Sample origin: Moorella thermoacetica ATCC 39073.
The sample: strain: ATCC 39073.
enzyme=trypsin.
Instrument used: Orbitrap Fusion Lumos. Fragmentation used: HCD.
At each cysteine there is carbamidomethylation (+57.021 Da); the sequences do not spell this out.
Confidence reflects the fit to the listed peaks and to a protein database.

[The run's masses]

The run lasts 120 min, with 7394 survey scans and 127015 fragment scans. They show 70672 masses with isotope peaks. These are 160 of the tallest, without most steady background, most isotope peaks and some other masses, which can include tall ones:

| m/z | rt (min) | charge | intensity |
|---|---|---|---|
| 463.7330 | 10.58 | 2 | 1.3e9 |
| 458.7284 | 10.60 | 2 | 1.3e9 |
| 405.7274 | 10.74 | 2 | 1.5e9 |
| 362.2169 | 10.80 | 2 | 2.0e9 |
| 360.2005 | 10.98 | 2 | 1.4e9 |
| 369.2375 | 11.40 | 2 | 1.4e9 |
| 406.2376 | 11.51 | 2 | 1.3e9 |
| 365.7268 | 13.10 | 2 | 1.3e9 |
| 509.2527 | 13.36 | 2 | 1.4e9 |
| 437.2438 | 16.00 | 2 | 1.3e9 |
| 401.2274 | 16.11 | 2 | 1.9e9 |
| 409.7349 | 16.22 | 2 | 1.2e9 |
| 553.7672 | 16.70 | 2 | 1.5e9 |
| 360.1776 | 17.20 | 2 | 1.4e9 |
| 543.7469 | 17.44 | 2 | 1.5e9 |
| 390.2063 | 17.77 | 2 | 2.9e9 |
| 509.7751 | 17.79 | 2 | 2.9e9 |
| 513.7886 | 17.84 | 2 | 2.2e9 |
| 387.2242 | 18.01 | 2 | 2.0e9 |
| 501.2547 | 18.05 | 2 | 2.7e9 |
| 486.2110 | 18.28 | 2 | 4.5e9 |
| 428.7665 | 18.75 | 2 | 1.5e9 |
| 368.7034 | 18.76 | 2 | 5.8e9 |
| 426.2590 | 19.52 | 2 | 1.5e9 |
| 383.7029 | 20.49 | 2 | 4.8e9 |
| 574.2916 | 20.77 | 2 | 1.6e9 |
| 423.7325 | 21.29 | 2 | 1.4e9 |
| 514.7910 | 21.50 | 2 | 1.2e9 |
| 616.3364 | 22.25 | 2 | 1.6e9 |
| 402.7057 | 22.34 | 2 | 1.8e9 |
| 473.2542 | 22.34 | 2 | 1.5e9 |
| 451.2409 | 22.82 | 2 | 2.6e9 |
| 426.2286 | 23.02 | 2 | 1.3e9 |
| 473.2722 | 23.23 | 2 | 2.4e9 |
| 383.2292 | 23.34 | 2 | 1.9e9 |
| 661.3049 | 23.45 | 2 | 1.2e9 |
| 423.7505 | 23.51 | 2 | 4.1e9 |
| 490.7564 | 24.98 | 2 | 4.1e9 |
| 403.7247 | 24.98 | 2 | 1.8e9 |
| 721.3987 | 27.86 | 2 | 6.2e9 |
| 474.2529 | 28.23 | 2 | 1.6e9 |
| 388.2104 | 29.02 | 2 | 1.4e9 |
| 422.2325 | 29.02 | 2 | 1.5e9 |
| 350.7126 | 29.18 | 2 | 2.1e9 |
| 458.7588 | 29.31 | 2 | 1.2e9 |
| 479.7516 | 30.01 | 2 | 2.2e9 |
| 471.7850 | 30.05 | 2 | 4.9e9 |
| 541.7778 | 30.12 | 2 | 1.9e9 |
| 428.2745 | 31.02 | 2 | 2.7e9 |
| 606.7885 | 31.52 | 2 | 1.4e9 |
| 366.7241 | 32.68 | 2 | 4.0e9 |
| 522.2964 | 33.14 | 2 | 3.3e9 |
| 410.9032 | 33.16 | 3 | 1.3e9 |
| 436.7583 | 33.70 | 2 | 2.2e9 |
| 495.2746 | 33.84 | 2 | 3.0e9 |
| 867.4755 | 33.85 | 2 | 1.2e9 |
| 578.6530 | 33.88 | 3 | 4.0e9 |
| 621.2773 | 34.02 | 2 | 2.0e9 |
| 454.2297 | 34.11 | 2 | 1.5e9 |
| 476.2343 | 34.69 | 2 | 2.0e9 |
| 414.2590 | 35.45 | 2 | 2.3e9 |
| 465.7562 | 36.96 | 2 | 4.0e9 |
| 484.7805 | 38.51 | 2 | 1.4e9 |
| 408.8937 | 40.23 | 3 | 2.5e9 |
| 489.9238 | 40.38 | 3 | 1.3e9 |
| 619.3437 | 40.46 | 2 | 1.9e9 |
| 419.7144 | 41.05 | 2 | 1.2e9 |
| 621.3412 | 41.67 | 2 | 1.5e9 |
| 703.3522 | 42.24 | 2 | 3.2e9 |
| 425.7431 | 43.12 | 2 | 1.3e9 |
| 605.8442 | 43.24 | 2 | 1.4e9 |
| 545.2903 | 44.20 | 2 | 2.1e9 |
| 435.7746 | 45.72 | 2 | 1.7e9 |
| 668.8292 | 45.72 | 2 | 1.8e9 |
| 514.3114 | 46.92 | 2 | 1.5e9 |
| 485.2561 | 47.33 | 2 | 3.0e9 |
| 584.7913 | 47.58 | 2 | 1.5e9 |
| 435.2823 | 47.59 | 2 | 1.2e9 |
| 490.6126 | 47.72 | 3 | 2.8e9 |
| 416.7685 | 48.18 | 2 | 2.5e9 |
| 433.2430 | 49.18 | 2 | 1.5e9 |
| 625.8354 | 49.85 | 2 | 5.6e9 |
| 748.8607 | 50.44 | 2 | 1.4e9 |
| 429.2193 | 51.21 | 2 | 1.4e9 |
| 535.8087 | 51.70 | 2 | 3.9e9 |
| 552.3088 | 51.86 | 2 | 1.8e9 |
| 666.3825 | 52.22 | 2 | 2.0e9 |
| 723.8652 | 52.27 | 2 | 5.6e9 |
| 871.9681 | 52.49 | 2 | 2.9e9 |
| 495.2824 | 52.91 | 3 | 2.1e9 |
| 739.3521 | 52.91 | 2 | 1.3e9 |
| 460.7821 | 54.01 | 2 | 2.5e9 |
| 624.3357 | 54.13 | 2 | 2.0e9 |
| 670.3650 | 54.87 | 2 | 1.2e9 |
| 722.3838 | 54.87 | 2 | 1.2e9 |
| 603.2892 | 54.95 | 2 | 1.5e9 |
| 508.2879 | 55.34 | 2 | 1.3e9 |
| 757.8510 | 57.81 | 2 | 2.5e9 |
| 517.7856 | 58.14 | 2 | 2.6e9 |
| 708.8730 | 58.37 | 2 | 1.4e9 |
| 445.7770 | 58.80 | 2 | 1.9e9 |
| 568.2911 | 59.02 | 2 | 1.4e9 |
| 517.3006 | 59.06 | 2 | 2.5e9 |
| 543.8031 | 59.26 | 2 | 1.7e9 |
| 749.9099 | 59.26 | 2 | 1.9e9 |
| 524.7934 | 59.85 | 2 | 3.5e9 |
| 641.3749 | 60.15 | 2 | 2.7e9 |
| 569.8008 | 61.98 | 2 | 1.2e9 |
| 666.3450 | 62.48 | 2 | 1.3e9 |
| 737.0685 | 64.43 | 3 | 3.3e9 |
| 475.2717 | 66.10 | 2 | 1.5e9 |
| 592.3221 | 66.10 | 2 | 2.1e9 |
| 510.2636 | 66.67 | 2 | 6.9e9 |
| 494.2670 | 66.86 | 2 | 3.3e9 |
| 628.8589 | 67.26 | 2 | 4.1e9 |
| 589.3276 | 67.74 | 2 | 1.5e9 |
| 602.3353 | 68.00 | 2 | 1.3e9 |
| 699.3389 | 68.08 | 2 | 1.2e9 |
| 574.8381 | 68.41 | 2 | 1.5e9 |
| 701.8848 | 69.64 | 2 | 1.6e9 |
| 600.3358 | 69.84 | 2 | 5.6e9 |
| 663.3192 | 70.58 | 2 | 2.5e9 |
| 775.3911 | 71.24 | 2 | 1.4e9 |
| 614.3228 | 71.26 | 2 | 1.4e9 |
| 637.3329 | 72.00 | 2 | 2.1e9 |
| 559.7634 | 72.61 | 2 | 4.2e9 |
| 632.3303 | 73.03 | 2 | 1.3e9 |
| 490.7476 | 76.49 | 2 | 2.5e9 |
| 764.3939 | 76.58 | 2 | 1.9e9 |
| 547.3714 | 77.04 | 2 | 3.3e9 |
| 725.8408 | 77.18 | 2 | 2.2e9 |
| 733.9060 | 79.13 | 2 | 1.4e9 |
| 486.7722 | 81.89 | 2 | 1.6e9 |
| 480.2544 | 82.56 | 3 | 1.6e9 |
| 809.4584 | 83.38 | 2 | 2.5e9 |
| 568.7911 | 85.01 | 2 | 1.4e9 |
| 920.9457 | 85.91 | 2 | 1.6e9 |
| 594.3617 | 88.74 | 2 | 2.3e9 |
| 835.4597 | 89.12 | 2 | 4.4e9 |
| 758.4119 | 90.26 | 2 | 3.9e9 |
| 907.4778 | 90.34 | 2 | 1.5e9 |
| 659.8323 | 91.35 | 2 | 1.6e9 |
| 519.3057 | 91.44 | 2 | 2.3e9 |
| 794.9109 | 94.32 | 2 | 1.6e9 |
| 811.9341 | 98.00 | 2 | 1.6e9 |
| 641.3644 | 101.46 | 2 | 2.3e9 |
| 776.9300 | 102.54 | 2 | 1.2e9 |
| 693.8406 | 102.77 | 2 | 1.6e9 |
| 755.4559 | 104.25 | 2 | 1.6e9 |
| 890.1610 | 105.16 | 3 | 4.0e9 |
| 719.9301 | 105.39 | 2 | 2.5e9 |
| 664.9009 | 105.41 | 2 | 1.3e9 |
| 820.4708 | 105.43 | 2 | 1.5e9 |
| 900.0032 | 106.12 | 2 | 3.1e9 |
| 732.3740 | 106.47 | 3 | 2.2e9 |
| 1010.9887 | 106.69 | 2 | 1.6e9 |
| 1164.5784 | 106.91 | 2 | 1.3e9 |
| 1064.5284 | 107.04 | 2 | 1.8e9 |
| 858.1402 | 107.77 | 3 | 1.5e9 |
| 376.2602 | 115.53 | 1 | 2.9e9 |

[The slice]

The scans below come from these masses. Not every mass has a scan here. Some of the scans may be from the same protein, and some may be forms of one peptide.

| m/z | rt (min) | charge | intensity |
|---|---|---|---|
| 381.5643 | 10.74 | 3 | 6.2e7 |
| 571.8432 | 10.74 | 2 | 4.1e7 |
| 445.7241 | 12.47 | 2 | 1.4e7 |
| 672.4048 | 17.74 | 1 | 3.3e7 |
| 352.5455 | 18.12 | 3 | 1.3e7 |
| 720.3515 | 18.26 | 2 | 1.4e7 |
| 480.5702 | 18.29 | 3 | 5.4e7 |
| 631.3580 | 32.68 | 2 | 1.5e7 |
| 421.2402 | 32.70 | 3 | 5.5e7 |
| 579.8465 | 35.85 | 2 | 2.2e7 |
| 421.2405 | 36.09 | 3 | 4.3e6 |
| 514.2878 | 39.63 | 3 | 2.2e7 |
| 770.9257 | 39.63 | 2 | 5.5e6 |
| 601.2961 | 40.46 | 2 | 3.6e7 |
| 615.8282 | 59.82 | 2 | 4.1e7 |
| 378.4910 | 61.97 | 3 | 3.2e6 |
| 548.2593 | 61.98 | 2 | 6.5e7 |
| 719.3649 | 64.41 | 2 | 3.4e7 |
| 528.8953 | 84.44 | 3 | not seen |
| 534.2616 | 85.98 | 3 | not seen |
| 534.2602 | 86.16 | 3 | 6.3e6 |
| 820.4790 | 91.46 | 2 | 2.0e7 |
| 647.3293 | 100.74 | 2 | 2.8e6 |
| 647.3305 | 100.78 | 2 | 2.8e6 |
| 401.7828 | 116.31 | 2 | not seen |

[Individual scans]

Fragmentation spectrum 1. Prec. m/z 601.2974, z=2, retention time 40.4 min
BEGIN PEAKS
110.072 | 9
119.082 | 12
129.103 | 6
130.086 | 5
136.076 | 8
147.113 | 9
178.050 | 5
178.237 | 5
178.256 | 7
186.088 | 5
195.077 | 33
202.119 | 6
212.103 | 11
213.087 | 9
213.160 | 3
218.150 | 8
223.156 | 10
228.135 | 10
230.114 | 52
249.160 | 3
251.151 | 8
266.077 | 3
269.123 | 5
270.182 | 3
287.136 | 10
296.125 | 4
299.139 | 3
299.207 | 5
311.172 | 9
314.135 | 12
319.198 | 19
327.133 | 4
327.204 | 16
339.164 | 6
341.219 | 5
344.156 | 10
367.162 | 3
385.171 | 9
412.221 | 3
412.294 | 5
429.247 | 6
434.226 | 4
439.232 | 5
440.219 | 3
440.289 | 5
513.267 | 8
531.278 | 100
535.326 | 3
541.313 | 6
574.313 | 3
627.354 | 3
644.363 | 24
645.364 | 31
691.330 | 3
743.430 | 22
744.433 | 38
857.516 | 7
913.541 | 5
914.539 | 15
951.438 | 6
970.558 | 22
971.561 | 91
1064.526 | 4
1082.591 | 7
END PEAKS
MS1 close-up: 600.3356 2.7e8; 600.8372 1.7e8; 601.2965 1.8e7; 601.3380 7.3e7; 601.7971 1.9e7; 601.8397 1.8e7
Peptide call: HLGDEDLGFAK (fairly confident)
Source protein: NCAIR mutase (PurE)-related protein (Moth_0579, Q2RKY0)
Peak assignments:
H immonium 110.072
y1-H2O 129.103
y1-NH3 130.086
y1 147.113
y2 218.150
a2 223.156
b2 251.151
y5 535.326
y9 951.438
y10 1064.526
Looks chimeric with: TQGGIVLPDTAK (2+), giving b2 230.114, b3 287.136, y3 319.198, b4 344.156, y4 434.226, y5 531.278, y6 644.363, y7 743.430, y9 913.541, y10 970.558

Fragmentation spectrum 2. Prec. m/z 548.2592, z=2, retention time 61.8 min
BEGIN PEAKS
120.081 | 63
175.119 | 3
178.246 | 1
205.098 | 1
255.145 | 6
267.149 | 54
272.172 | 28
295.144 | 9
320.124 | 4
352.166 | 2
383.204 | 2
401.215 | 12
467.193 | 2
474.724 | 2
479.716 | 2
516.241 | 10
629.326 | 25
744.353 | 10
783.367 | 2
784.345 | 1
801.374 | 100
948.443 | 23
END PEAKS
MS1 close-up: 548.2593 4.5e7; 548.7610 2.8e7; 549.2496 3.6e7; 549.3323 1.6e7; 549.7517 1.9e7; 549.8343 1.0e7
Peptide call: FFGDLDEPR (confident)
Source protein: 4Fe-4S ferredoxin, iron-sulfur binding protein (Moth_1907, Q2RH82)
Peak assignments:
F immonium 120.081
y1 175.119
internal-FG 205.098
y2-NH3 255.145
a2 267.149
y2 272.172
b2 295.144
internal-FGD 320.124
b3 352.166
y3-H2O 383.204
y3 401.215
b4 467.193
y8^2+ 474.724
y4 516.241
y5 629.326
y6 744.353
y7-H2O 783.367
y7-NH3 784.345
y7 801.374
y8 948.443

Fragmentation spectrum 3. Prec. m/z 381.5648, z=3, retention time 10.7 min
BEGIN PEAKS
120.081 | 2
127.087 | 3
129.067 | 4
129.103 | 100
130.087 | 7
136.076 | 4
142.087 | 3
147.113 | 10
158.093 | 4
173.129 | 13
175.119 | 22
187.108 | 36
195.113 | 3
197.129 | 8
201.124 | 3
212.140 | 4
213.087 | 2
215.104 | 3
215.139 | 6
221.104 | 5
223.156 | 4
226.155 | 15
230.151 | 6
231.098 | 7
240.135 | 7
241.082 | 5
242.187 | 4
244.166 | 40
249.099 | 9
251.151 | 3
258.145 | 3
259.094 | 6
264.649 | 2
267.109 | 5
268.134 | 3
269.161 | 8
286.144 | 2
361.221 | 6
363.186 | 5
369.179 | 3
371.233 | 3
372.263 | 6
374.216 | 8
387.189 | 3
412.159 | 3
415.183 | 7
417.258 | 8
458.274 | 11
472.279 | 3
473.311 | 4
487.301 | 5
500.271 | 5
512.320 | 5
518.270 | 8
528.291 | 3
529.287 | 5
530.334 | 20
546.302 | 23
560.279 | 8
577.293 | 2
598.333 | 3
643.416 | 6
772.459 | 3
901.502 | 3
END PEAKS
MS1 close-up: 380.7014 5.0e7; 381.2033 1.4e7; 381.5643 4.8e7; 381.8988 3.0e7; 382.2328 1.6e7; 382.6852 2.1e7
Peptide call: LKEELGTKPK (confident)
Source protein: 4Fe-4S ferredoxin, iron-sulfur binding protein (Moth_1907, Q2RH82)
Peak assignments:
y1-H2O 129.103
y1-NH3 130.087
y1 147.113
y2-H2O 226.155
b2 242.187
y2 244.166
internal-KEE-H2O 369.179
b3 371.233
y3 372.263
internal-KEE 387.189
a4 472.279
y4 473.311
b4 500.271
y5-H2O 512.320
y5 530.334
y6 643.416
y7 772.459
y8 901.502

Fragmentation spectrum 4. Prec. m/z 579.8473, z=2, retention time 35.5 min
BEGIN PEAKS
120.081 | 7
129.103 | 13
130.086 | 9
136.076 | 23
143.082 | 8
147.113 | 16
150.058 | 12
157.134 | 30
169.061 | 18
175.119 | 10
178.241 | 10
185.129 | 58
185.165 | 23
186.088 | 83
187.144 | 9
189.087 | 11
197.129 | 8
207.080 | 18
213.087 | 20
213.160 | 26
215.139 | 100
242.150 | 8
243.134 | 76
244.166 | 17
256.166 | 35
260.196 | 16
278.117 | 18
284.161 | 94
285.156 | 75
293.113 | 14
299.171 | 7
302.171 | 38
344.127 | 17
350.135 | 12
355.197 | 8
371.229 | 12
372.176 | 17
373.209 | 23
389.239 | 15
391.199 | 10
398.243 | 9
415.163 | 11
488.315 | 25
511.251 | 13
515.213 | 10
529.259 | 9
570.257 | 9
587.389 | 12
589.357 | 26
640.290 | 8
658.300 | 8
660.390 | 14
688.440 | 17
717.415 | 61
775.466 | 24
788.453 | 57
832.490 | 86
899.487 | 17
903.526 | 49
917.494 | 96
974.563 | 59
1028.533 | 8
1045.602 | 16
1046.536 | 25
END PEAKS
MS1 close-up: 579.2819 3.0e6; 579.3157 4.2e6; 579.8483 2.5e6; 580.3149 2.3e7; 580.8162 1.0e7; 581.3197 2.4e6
Peptide call: LAAAGSTVLVTR (confident)
Source protein: NCAIR mutase (PurE)-related protein (Moth_0579, Q2RKY0)
Peak assignments:
a2 157.134
y1 175.119
b2 185.129
b3 256.166
y4 488.315
y5 587.389
y6 688.440
y7 775.466
y8 832.490
y9 903.526
y10 974.563
y11 1045.602
Looks chimeric with: LEEAGATVEIK (2+), giving y1 147.113, b2 243.134, y2 260.196, b3 372.176, y3 389.239, y5 589.357, y6 660.390, y7 717.415, y8 788.453, y9 917.494, y10 1046.536

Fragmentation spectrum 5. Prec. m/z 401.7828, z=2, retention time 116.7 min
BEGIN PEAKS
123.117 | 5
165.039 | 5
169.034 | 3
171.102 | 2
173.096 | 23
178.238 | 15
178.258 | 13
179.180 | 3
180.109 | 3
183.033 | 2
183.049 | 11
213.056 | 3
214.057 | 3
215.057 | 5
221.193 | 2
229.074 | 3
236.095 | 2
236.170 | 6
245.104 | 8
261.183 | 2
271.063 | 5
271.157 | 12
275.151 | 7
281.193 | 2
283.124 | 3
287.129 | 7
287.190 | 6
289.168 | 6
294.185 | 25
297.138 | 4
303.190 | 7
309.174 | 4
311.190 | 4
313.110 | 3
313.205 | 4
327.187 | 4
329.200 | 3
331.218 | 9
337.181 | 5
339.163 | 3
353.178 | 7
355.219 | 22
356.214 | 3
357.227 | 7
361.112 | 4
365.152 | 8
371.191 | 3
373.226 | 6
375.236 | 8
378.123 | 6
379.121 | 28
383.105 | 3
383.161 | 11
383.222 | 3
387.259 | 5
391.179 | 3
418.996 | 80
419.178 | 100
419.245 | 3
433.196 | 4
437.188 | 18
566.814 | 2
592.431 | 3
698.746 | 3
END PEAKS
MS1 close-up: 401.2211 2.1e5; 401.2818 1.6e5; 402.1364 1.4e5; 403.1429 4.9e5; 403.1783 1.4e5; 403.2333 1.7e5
Peptide call: unidentified

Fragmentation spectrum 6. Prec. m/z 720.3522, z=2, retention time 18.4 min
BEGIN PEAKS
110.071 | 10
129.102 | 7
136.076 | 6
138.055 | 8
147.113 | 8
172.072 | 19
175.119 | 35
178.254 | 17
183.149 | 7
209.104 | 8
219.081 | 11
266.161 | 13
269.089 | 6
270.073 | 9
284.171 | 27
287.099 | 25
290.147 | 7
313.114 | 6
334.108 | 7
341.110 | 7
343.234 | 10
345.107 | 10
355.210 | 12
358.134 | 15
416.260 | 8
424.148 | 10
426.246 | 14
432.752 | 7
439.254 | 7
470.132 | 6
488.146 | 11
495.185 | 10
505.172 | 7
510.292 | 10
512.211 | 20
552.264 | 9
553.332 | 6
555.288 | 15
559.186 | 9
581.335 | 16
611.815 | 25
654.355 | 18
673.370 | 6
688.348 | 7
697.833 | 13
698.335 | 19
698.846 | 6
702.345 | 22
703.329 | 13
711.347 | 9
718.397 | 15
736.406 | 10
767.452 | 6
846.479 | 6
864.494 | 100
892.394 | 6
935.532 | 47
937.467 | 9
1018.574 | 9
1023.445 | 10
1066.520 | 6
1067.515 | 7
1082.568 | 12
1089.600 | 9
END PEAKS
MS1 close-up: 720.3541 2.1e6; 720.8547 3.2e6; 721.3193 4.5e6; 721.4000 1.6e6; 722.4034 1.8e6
Peptide call: TDRETYQEVAAR at M+1 (fairly confident)
Source protein: NCAIR mutase (PurE)-related protein (Moth_0579, Q2RKY0)
Peak assignments:
Y immonium 136.076
y1 175.119
y4 416.260
y10^2+ 611.815
y6 673.370
parent-NH3^2+ 711.347
y8 937.467
b8 1023.445
y9 1066.520
y9 isotope 1067.515

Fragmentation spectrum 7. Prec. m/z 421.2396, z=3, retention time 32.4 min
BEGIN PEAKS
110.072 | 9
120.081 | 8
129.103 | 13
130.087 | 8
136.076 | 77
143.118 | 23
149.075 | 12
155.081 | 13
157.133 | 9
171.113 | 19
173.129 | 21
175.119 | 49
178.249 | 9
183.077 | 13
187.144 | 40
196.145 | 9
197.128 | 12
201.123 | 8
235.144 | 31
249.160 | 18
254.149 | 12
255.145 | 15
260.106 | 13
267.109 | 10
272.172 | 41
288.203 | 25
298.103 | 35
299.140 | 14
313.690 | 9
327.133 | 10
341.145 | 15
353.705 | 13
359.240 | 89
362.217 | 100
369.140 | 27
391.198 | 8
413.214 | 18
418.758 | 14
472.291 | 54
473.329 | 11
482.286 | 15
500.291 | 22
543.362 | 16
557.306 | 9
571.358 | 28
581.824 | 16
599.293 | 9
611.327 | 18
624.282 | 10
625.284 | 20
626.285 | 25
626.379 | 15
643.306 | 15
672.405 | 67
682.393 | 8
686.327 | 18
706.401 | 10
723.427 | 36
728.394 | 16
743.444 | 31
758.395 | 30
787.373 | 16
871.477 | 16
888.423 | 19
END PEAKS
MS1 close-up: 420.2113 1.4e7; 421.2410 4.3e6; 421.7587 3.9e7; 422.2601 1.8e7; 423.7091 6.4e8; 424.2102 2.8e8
Peptide call: VYYLPPTRPR (confident)
Source protein: 4Fe-4S ferredoxin, iron-sulfur binding protein (Moth_1907, Q2RH82)
Peak assignments:
Y immonium 136.076
y1 175.119
a2 235.144
y2-NH3 255.145
y2 272.172
y5^2+ 313.690
y6-NH3^2+ 353.705
y6^2+ 362.217
y7^2+ 418.758
y8^2+ 500.291
y9^2+ 581.824
y5 626.379
y6-NH3 706.401
y6 723.427

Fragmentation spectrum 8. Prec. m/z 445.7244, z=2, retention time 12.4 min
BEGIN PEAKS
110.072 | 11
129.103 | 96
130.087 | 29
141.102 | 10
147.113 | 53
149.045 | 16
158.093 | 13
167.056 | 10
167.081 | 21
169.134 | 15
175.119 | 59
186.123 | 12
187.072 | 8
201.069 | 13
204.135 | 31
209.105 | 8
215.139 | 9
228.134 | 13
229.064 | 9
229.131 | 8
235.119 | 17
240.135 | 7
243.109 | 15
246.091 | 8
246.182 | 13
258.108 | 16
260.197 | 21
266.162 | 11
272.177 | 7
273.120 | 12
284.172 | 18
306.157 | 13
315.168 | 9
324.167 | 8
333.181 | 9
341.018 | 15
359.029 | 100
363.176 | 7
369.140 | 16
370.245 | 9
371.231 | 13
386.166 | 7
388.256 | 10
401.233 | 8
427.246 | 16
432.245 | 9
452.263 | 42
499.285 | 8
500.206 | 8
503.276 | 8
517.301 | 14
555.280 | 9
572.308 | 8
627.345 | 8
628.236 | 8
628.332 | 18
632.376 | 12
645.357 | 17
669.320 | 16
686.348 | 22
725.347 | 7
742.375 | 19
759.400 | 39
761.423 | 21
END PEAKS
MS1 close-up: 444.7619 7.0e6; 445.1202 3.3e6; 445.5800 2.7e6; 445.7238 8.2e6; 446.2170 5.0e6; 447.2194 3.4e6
Peptide call: MNQEQLK (confident)
Source protein: NCAIR mutase (PurE)-related protein (Moth_0579, Q2RKY0)
Peak assignments:
y1-H2O 129.103
y1-NH3 130.087
y1 147.113
b2-NH3 229.064
b2 246.091
y2 260.197
y3-H2O 370.245
y3-NH3 371.231
internal-QEQ 386.166
y3 388.256
y4-H2O 499.285
y4 517.301
y5-H2O 627.345
y5-NH3 628.332
y5 645.357
y6-NH3 742.375
y6 759.400

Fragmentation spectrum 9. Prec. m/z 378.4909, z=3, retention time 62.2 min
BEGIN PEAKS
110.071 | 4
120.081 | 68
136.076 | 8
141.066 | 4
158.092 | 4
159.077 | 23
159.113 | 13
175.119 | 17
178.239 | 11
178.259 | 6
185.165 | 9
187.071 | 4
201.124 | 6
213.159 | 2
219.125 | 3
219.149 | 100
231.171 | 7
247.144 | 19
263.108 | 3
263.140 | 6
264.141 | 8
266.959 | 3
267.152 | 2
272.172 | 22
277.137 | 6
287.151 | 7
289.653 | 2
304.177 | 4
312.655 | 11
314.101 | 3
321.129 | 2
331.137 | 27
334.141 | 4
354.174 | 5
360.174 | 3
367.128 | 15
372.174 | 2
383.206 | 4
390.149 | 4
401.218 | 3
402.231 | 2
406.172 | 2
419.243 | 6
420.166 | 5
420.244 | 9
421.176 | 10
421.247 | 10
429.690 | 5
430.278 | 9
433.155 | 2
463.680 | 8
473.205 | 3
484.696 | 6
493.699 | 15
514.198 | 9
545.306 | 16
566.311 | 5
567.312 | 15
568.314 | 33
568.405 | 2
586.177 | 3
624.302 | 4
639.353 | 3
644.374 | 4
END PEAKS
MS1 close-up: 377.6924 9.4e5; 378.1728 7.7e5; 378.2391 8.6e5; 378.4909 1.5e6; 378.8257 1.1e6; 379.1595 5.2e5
Relative to scan 2, the neutral mass is about 37.95 Da heavier. Recurring here: that scan's y1, y2 and y3. Moved by the same mass, divided by the ion's charge: scan 2's y8^2+ to 493.699.
Peptide call: FFGDLDEPR plus a calcium ion in place of two protons (+37.947 Da), site not determined (fairly confident)
Source protein: 4Fe-4S ferredoxin, iron-sulfur binding protein (Moth_1907, Q2RH82)
Peak assignments:
F immonium 120.081
y1-NH3 158.092
y1 175.119
a2 267.152
y2 272.172
b2-H2O 277.137
y5^2+ 334.141
y3-H2O 383.206
y3 401.218
y7^2+ 420.166
y8-H2O^2+ 484.696
y8^2+ 493.699

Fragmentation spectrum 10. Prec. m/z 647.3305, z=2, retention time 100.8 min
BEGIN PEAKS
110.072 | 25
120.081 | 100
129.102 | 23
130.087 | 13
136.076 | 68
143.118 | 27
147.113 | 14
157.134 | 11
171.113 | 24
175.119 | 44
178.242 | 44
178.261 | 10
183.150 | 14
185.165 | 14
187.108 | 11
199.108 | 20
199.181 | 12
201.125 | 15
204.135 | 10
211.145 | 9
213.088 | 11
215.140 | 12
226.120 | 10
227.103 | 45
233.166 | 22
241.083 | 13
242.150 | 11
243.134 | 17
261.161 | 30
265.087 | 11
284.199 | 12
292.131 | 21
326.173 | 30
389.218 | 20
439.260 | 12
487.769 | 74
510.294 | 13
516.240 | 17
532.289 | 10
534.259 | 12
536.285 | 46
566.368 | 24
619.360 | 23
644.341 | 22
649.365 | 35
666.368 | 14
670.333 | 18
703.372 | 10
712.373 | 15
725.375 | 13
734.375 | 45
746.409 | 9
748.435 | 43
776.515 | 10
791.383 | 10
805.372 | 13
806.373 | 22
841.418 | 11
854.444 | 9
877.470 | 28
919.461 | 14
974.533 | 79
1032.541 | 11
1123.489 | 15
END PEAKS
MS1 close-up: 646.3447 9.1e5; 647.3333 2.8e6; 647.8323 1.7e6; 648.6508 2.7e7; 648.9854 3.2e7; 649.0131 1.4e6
Peptide call: N[Deamidated]GFPEVIFGQGK (fairly confident)
Source protein: NCAIR mutase (PurE)-related protein (Moth_0579, Q2RKY0)
Peak assignments:
F immonium 120.081
y1-H2O 129.102
y1-NH3 130.087
y1 147.113
y2-NH3 187.108
y2 204.135
a3 292.131
internal-PEV 326.173
y4 389.218
y9^2+ 487.769
y5 536.285
y6 649.365
y7 748.435
y8 877.470
y9 974.533

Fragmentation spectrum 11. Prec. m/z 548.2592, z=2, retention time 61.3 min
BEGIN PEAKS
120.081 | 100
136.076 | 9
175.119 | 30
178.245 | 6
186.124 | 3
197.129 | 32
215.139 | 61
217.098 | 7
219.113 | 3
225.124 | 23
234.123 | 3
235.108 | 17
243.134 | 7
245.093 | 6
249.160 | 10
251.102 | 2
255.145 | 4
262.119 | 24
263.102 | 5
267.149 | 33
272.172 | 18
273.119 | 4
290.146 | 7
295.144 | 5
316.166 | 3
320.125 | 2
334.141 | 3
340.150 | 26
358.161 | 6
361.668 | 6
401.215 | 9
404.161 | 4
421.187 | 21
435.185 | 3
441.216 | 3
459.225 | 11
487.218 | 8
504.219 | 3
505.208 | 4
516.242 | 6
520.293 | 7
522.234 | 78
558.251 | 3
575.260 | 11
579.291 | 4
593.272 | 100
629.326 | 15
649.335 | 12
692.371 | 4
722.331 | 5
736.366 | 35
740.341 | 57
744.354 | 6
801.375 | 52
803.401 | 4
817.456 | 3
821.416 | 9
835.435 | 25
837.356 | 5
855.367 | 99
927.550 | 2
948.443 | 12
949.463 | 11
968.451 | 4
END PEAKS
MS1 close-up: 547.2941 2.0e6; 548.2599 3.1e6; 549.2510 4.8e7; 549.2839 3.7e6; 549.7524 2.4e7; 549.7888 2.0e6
Same precursor as scan 2. Shared peaks include that scan's y1, y2, y3, y4, y5, y6, y7 and y8.
Peptide call: FFGDLDEPR (confident)
Source protein: 4Fe-4S ferredoxin, iron-sulfur binding protein (Moth_1907, Q2RH82)
Peak assignments:
F immonium 120.081
y1 175.119
y2-NH3 255.145
a2 267.149
y2 272.172
b2 295.144
internal-FGD 320.125
y3 401.215
y4 516.242
y5 629.326
y6 744.354
y7 801.375
y8 948.443
Looks chimeric with: ELDFATMDR (2+), giving b2 243.134, y2 290.146, b3 358.161, y3 421.187, y4 522.234, y5 593.272, y6 740.341, y7 855.367, y8 968.451

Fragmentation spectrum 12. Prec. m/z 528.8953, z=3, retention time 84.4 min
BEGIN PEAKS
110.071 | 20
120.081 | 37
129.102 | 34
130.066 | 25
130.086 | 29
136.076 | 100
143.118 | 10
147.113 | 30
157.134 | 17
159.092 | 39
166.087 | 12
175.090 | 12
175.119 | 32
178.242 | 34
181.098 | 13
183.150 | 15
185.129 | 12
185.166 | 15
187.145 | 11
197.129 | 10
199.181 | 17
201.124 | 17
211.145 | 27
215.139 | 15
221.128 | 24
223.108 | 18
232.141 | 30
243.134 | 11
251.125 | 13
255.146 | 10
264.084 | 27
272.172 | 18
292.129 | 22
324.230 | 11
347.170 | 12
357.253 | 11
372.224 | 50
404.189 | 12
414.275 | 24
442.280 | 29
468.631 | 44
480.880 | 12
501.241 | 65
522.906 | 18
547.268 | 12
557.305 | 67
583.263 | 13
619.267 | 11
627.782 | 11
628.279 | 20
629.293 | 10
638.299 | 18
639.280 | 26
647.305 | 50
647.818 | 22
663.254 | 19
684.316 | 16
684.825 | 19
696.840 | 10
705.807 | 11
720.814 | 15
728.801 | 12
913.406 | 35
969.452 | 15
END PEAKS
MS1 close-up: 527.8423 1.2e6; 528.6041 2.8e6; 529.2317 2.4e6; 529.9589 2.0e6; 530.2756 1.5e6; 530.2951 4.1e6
Peptide call: unassigned

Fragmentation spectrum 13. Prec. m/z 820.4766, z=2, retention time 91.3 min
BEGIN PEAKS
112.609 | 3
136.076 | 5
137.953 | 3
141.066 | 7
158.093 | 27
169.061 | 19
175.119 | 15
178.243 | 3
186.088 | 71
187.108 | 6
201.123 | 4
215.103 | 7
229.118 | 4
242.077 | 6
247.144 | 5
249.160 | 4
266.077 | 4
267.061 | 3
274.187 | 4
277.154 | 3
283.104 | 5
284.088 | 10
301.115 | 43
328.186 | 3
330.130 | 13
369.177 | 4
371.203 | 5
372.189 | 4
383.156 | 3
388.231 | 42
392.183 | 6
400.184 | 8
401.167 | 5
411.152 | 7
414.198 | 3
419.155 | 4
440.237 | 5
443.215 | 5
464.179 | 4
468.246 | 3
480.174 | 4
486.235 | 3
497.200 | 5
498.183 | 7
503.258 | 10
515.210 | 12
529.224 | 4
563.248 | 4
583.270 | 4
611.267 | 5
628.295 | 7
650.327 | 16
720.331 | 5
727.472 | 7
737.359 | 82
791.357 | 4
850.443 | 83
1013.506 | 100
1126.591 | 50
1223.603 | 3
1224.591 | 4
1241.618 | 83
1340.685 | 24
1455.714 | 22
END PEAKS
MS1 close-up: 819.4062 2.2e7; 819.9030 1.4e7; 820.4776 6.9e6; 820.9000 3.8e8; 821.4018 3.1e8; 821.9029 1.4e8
Peptide call: not identified

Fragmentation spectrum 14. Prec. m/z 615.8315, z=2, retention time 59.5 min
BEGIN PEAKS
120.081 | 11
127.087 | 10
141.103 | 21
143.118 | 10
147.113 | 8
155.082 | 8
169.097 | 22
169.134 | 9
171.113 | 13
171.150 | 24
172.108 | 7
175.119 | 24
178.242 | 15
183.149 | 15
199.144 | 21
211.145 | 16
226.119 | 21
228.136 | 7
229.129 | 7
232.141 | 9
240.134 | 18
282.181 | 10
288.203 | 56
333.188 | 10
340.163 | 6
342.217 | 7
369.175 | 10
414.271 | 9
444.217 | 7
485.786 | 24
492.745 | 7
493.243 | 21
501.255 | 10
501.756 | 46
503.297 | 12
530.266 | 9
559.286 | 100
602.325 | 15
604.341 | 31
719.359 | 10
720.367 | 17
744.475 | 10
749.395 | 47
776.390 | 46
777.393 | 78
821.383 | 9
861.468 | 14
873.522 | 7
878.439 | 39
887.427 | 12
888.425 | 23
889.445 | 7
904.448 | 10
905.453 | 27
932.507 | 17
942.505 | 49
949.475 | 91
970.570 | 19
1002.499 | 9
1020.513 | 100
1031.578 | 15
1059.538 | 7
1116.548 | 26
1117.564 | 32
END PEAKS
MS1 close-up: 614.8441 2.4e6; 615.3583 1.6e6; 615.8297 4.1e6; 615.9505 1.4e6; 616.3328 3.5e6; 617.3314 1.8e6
Peptide call: LPAAEFNELAR (fairly confident)
Source protein: NCAIR mutase (PurE)-related protein (Moth_0579, Q2RKY0)
Peak assignments:
F immonium 120.081
internal-PA-CO 141.103
internal-PA 169.097
y1 175.119
a2 183.149
b2 211.145
y2-NH3 229.129
internal-PAA 240.134
b3 282.181
y3-NH3 342.217
internal-PAAE 369.175
y9-H2O^2+ 501.756
y10^2+ 559.286
y5 602.325
y6 749.395
y7 878.439
y8 949.475
y9-H2O 1002.499
y9 1020.513
y10 1117.564

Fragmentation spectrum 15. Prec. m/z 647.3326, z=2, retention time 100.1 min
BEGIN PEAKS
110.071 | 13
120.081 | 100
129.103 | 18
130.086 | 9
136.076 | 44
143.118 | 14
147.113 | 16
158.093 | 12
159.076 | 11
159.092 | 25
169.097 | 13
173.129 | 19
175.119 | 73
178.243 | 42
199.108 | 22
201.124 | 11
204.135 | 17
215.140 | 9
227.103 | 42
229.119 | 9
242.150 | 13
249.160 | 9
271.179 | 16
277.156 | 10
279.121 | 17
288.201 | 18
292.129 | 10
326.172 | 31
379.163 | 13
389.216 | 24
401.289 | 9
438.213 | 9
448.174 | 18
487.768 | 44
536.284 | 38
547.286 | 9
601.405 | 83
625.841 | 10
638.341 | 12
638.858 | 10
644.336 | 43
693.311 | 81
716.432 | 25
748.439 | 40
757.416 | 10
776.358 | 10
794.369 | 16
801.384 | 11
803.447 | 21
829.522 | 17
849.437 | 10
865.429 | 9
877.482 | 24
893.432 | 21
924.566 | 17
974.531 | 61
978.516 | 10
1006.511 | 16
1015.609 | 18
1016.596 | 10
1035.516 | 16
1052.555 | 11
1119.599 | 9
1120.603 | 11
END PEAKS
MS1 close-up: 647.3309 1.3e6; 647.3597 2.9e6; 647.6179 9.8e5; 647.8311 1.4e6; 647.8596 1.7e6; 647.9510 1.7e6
Same precursor as scan 10. The peaks in common include scan 10's y1, y2, y4, y5, y7, y8, y9 and y9^2+.
Peptide call: N[Deamidated]GFPEVIFGQGK (leaning); else NGFPEVIFGQGK at M+1 (doubtful)
Source protein: NCAIR mutase (PurE)-related protein (Moth_0579, Q2RKY0)
Peak assignments, assuming the first:
F immonium 120.081
y1-H2O 129.103
y1-NH3 130.086
y1 147.113
y2 204.135
a3 292.129
internal-PEV 326.172
y4 389.216
y9^2+ 487.768
y5 536.284
y7 748.439
y8 877.482
y9 974.531

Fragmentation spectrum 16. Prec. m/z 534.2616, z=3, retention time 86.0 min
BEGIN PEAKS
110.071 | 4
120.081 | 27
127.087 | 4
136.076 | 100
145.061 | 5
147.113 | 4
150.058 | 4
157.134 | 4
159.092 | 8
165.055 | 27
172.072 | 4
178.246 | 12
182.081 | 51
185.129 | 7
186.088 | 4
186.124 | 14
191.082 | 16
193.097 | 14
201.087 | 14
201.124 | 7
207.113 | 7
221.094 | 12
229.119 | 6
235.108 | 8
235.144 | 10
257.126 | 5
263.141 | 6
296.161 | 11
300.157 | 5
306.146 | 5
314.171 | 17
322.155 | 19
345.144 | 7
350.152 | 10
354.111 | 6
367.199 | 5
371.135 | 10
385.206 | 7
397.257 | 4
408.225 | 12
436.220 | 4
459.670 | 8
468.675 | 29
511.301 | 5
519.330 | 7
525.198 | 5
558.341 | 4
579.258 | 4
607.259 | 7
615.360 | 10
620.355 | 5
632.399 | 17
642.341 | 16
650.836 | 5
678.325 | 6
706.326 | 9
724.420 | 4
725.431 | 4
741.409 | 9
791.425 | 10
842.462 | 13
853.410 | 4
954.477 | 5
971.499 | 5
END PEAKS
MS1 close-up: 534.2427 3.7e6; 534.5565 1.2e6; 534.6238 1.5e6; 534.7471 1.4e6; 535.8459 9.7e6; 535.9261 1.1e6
Peptide call: N[Deamidated]GQTDLETVMNHLK (tentative); else NGQ[Deamidated]TDLETVMNHLK (doubtful); else NGQTDLETVMNHLK at M+1 (doubtful)
Source protein: NCAIR mutase (PurE)-related protein (Moth_0579, Q2RKY0)
Peak assignments, assuming the first:
H immonium 110.071
a2 145.061
y1 147.113
y3 397.257
y4 511.301
y5 642.341
y11^2+ 650.836
y6 741.409
y7 842.462
y8-NH3 954.477
y8 971.499

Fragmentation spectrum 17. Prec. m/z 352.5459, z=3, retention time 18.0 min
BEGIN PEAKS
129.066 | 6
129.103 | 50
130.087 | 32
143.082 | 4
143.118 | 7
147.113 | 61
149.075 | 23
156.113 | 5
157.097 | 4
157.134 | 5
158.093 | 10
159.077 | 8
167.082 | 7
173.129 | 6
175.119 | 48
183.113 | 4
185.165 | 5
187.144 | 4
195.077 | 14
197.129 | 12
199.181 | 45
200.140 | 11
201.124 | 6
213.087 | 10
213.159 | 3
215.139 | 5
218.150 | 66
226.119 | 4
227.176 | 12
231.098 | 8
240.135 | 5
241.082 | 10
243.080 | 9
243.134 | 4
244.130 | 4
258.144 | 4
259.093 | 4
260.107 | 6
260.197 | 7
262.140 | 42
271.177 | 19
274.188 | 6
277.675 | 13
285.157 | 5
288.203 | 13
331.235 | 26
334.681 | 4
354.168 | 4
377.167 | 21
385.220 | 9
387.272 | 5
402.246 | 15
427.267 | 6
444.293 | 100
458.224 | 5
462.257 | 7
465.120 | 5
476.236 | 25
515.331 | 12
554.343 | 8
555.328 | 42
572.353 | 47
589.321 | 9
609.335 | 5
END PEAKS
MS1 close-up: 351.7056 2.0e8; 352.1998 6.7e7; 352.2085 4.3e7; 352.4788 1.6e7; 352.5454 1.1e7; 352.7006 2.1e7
Peptide call: no peptide assigned

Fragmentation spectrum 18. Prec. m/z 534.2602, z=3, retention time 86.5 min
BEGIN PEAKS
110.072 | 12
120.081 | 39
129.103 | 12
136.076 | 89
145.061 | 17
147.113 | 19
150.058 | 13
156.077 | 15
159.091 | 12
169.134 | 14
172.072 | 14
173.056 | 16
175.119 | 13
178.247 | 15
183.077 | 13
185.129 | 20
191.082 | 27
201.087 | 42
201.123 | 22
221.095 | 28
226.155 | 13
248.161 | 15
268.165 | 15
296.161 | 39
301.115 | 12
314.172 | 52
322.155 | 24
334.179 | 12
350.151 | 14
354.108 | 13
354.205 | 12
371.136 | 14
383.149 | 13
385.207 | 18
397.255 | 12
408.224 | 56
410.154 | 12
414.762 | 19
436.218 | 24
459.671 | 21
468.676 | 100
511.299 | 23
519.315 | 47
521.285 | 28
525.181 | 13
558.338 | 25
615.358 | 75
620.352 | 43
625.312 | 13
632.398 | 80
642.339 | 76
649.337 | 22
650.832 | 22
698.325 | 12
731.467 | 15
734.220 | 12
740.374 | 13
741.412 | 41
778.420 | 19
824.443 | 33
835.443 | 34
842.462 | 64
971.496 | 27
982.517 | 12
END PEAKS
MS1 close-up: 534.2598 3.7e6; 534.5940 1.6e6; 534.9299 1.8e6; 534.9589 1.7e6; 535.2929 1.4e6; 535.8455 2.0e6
Peptide call: N[Deamidated]GQTDLETVMNHLK (fairly confident)
Source protein: NCAIR mutase (PurE)-related protein (Moth_0579, Q2RKY0)
Peak assignments:
H immonium 110.072
y1-H2O 129.103
a2 145.061
y1 147.113
b2 173.056
b3 301.115
internal-MNH 383.149
y3 397.255
y4 511.299
y5-NH3 625.312
y5 642.339
y11^2+ 650.832
y6 741.412
y7-H2O 824.443
y7 842.462
y8 971.496

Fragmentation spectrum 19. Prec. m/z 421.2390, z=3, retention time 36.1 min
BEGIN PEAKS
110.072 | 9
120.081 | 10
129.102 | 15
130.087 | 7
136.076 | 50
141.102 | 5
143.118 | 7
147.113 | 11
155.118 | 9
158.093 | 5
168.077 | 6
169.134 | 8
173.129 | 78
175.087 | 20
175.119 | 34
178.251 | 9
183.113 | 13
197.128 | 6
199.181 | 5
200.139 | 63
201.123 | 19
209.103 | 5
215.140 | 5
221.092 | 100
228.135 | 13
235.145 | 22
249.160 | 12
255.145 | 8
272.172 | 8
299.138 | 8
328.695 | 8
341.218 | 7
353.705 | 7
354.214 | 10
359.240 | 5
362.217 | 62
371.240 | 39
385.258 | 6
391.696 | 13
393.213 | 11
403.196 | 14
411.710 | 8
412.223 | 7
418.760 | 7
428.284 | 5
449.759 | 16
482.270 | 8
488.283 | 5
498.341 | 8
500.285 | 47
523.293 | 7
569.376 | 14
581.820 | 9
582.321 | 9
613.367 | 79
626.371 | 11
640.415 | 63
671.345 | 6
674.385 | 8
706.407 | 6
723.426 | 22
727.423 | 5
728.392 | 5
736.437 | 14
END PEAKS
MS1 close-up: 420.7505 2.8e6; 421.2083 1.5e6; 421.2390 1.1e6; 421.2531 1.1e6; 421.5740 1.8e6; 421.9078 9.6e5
Same precursor as scan 7, but 4 min later. The peaks in common include scan 7's y1, y2, y5, y6, y6^2+, y7^2+, y8^2+ and y9^2+.
Peptide call: VYYLPPTRPR (confident)
Source protein: 4Fe-4S ferredoxin, iron-sulfur binding protein (Moth_1907, Q2RH82)
Peak assignments:
Y immonium 136.076
y1-NH3 158.093
y1 175.119
a2 235.145
y2-NH3 255.145
y2 272.172
y6-NH3^2+ 353.705
y6^2+ 362.217
y7^2+ 418.760
y8^2+ 500.285
y9^2+ 581.820
y9^2+ isotope 582.321
y5 626.371
y6-NH3 706.407
y6 723.426

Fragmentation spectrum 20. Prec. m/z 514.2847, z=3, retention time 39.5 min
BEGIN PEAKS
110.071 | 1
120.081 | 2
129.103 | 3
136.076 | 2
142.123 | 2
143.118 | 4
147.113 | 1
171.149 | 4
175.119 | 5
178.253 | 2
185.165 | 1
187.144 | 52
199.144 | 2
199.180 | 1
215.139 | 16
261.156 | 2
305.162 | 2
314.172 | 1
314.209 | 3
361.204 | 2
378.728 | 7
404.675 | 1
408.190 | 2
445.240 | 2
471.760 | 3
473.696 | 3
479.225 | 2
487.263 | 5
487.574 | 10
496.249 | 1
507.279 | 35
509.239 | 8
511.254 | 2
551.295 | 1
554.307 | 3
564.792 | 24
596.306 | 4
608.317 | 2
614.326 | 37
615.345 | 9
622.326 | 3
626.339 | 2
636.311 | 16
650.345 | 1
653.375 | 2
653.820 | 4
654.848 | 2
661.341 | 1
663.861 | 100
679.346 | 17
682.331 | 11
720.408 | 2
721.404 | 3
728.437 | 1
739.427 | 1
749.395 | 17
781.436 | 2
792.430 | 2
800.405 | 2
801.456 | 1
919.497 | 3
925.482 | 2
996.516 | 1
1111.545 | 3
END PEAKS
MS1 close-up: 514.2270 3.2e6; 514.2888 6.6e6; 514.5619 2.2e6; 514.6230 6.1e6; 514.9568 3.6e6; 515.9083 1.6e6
Peptide call: TIVVDAGEIRPTGGR (confident)
Source protein: NCAIR mutase (PurE)-related protein (Moth_0579, Q2RKY0)
Peak assignments:
internal-VV-CO 171.149
y1 175.119
a2 187.144
internal-VV 199.144
b2 215.139
internal-VVD 314.172
b3 314.209
y7^2+ 378.728
y9^2+ 471.760
y5 487.263
y10^2+ 507.279
y11^2+ 564.792
y12^2+ 614.326
y6-NH3 626.339
y13^2+ 663.861
y14^2+ 720.408
y7-NH3 739.427
y9-NH3 925.482
y10-NH3 996.516
y11-NH3 1111.545

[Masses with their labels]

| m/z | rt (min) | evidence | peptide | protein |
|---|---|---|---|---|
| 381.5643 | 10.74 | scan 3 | LKEELGTKPK | 4Fe-4S ferredoxin, iron-sulfur binding protein (Q2RH82) |
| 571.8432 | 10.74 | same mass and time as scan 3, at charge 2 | LKEELGTKPK | 4Fe-4S ferredoxin, iron-sulfur binding protein (Q2RH82) |
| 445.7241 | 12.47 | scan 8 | MNQEQLK | NCAIR mutase (PurE)-related protein (Q2RKY0) |
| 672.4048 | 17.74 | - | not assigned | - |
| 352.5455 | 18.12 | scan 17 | not assigned | - |
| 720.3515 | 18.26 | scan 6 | TDRETYQEVAAR at M+1 | NCAIR mutase (PurE)-related protein (Q2RKY0) |
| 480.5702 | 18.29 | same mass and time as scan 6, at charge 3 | TDRETYQEVAAR at M+1 | NCAIR mutase (PurE)-related protein (Q2RKY0) |
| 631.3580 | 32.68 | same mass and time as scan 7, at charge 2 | VYYLPPTRPR | 4Fe-4S ferredoxin, iron-sulfur binding protein (Q2RH82) |
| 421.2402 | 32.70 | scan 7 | VYYLPPTRPR | 4Fe-4S ferredoxin, iron-sulfur binding protein (Q2RH82) |
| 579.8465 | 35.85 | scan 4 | LAAAGSTVLVTR | NCAIR mutase (PurE)-related protein (Q2RKY0) |
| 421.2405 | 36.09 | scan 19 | VYYLPPTRPR | 4Fe-4S ferredoxin, iron-sulfur binding protein (Q2RH82) |
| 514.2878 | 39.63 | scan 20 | TIVVDAGEIRPTGGR | NCAIR mutase (PurE)-related protein (Q2RKY0) |
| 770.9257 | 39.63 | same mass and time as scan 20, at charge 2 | TIVVDAGEIRPTGGR | NCAIR mutase (PurE)-related protein (Q2RKY0) |
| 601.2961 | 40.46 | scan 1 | HLGDEDLGFAK | NCAIR mutase (PurE)-related protein (Q2RKY0) |
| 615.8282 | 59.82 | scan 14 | LPAAEFNELAR | NCAIR mutase (PurE)-related protein (Q2RKY0) |
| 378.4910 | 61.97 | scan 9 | FFGDLDEPR, carrying a calcium ion in place of two protons (+37.947 Da) at an undetermined site | 4Fe-4S ferredoxin, iron-sulfur binding protein (Q2RH82) |
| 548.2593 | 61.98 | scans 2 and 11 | FFGDLDEPR | 4Fe-4S ferredoxin, iron-sulfur binding protein (Q2RH82) |
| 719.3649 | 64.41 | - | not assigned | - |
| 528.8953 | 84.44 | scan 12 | not assigned | - |
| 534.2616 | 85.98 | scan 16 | N[Deamidated]GQTDLETVMNHLK (uncertain) | NCAIR mutase (PurE)-related protein (Q2RKY0) |
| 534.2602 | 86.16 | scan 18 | N[Deamidated]GQTDLETVMNHLK | NCAIR mutase (PurE)-related protein (Q2RKY0) |
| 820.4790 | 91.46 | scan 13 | not assigned | - |
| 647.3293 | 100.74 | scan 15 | N[Deamidated]GFPEVIFGQGK (uncertain) | NCAIR mutase (PurE)-related protein (Q2RKY0) |
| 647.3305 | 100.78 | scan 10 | N[Deamidated]GFPEVIFGQGK | NCAIR mutase (PurE)-related protein (Q2RKY0) |
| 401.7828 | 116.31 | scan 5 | not assigned | - |

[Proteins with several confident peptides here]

- Scans 1, 4, 6, 8, 10, 14, 15, 16, 18 and 20: 8 peptides of NCAIR mutase (PurE)-related protein (Moth_0579, Q2RKY0). These scans cover residues 1-7, 15-39, 48-59 and 71-120 of its 256 residues.
- Scans 2, 3, 7, 9, 11 and 19: 3 peptides of 4Fe-4S ferredoxin, iron-sulfur binding protein (Moth_1907, Q2RH82). These scans cover residues 185-193 and 208-227 of its 228 residues.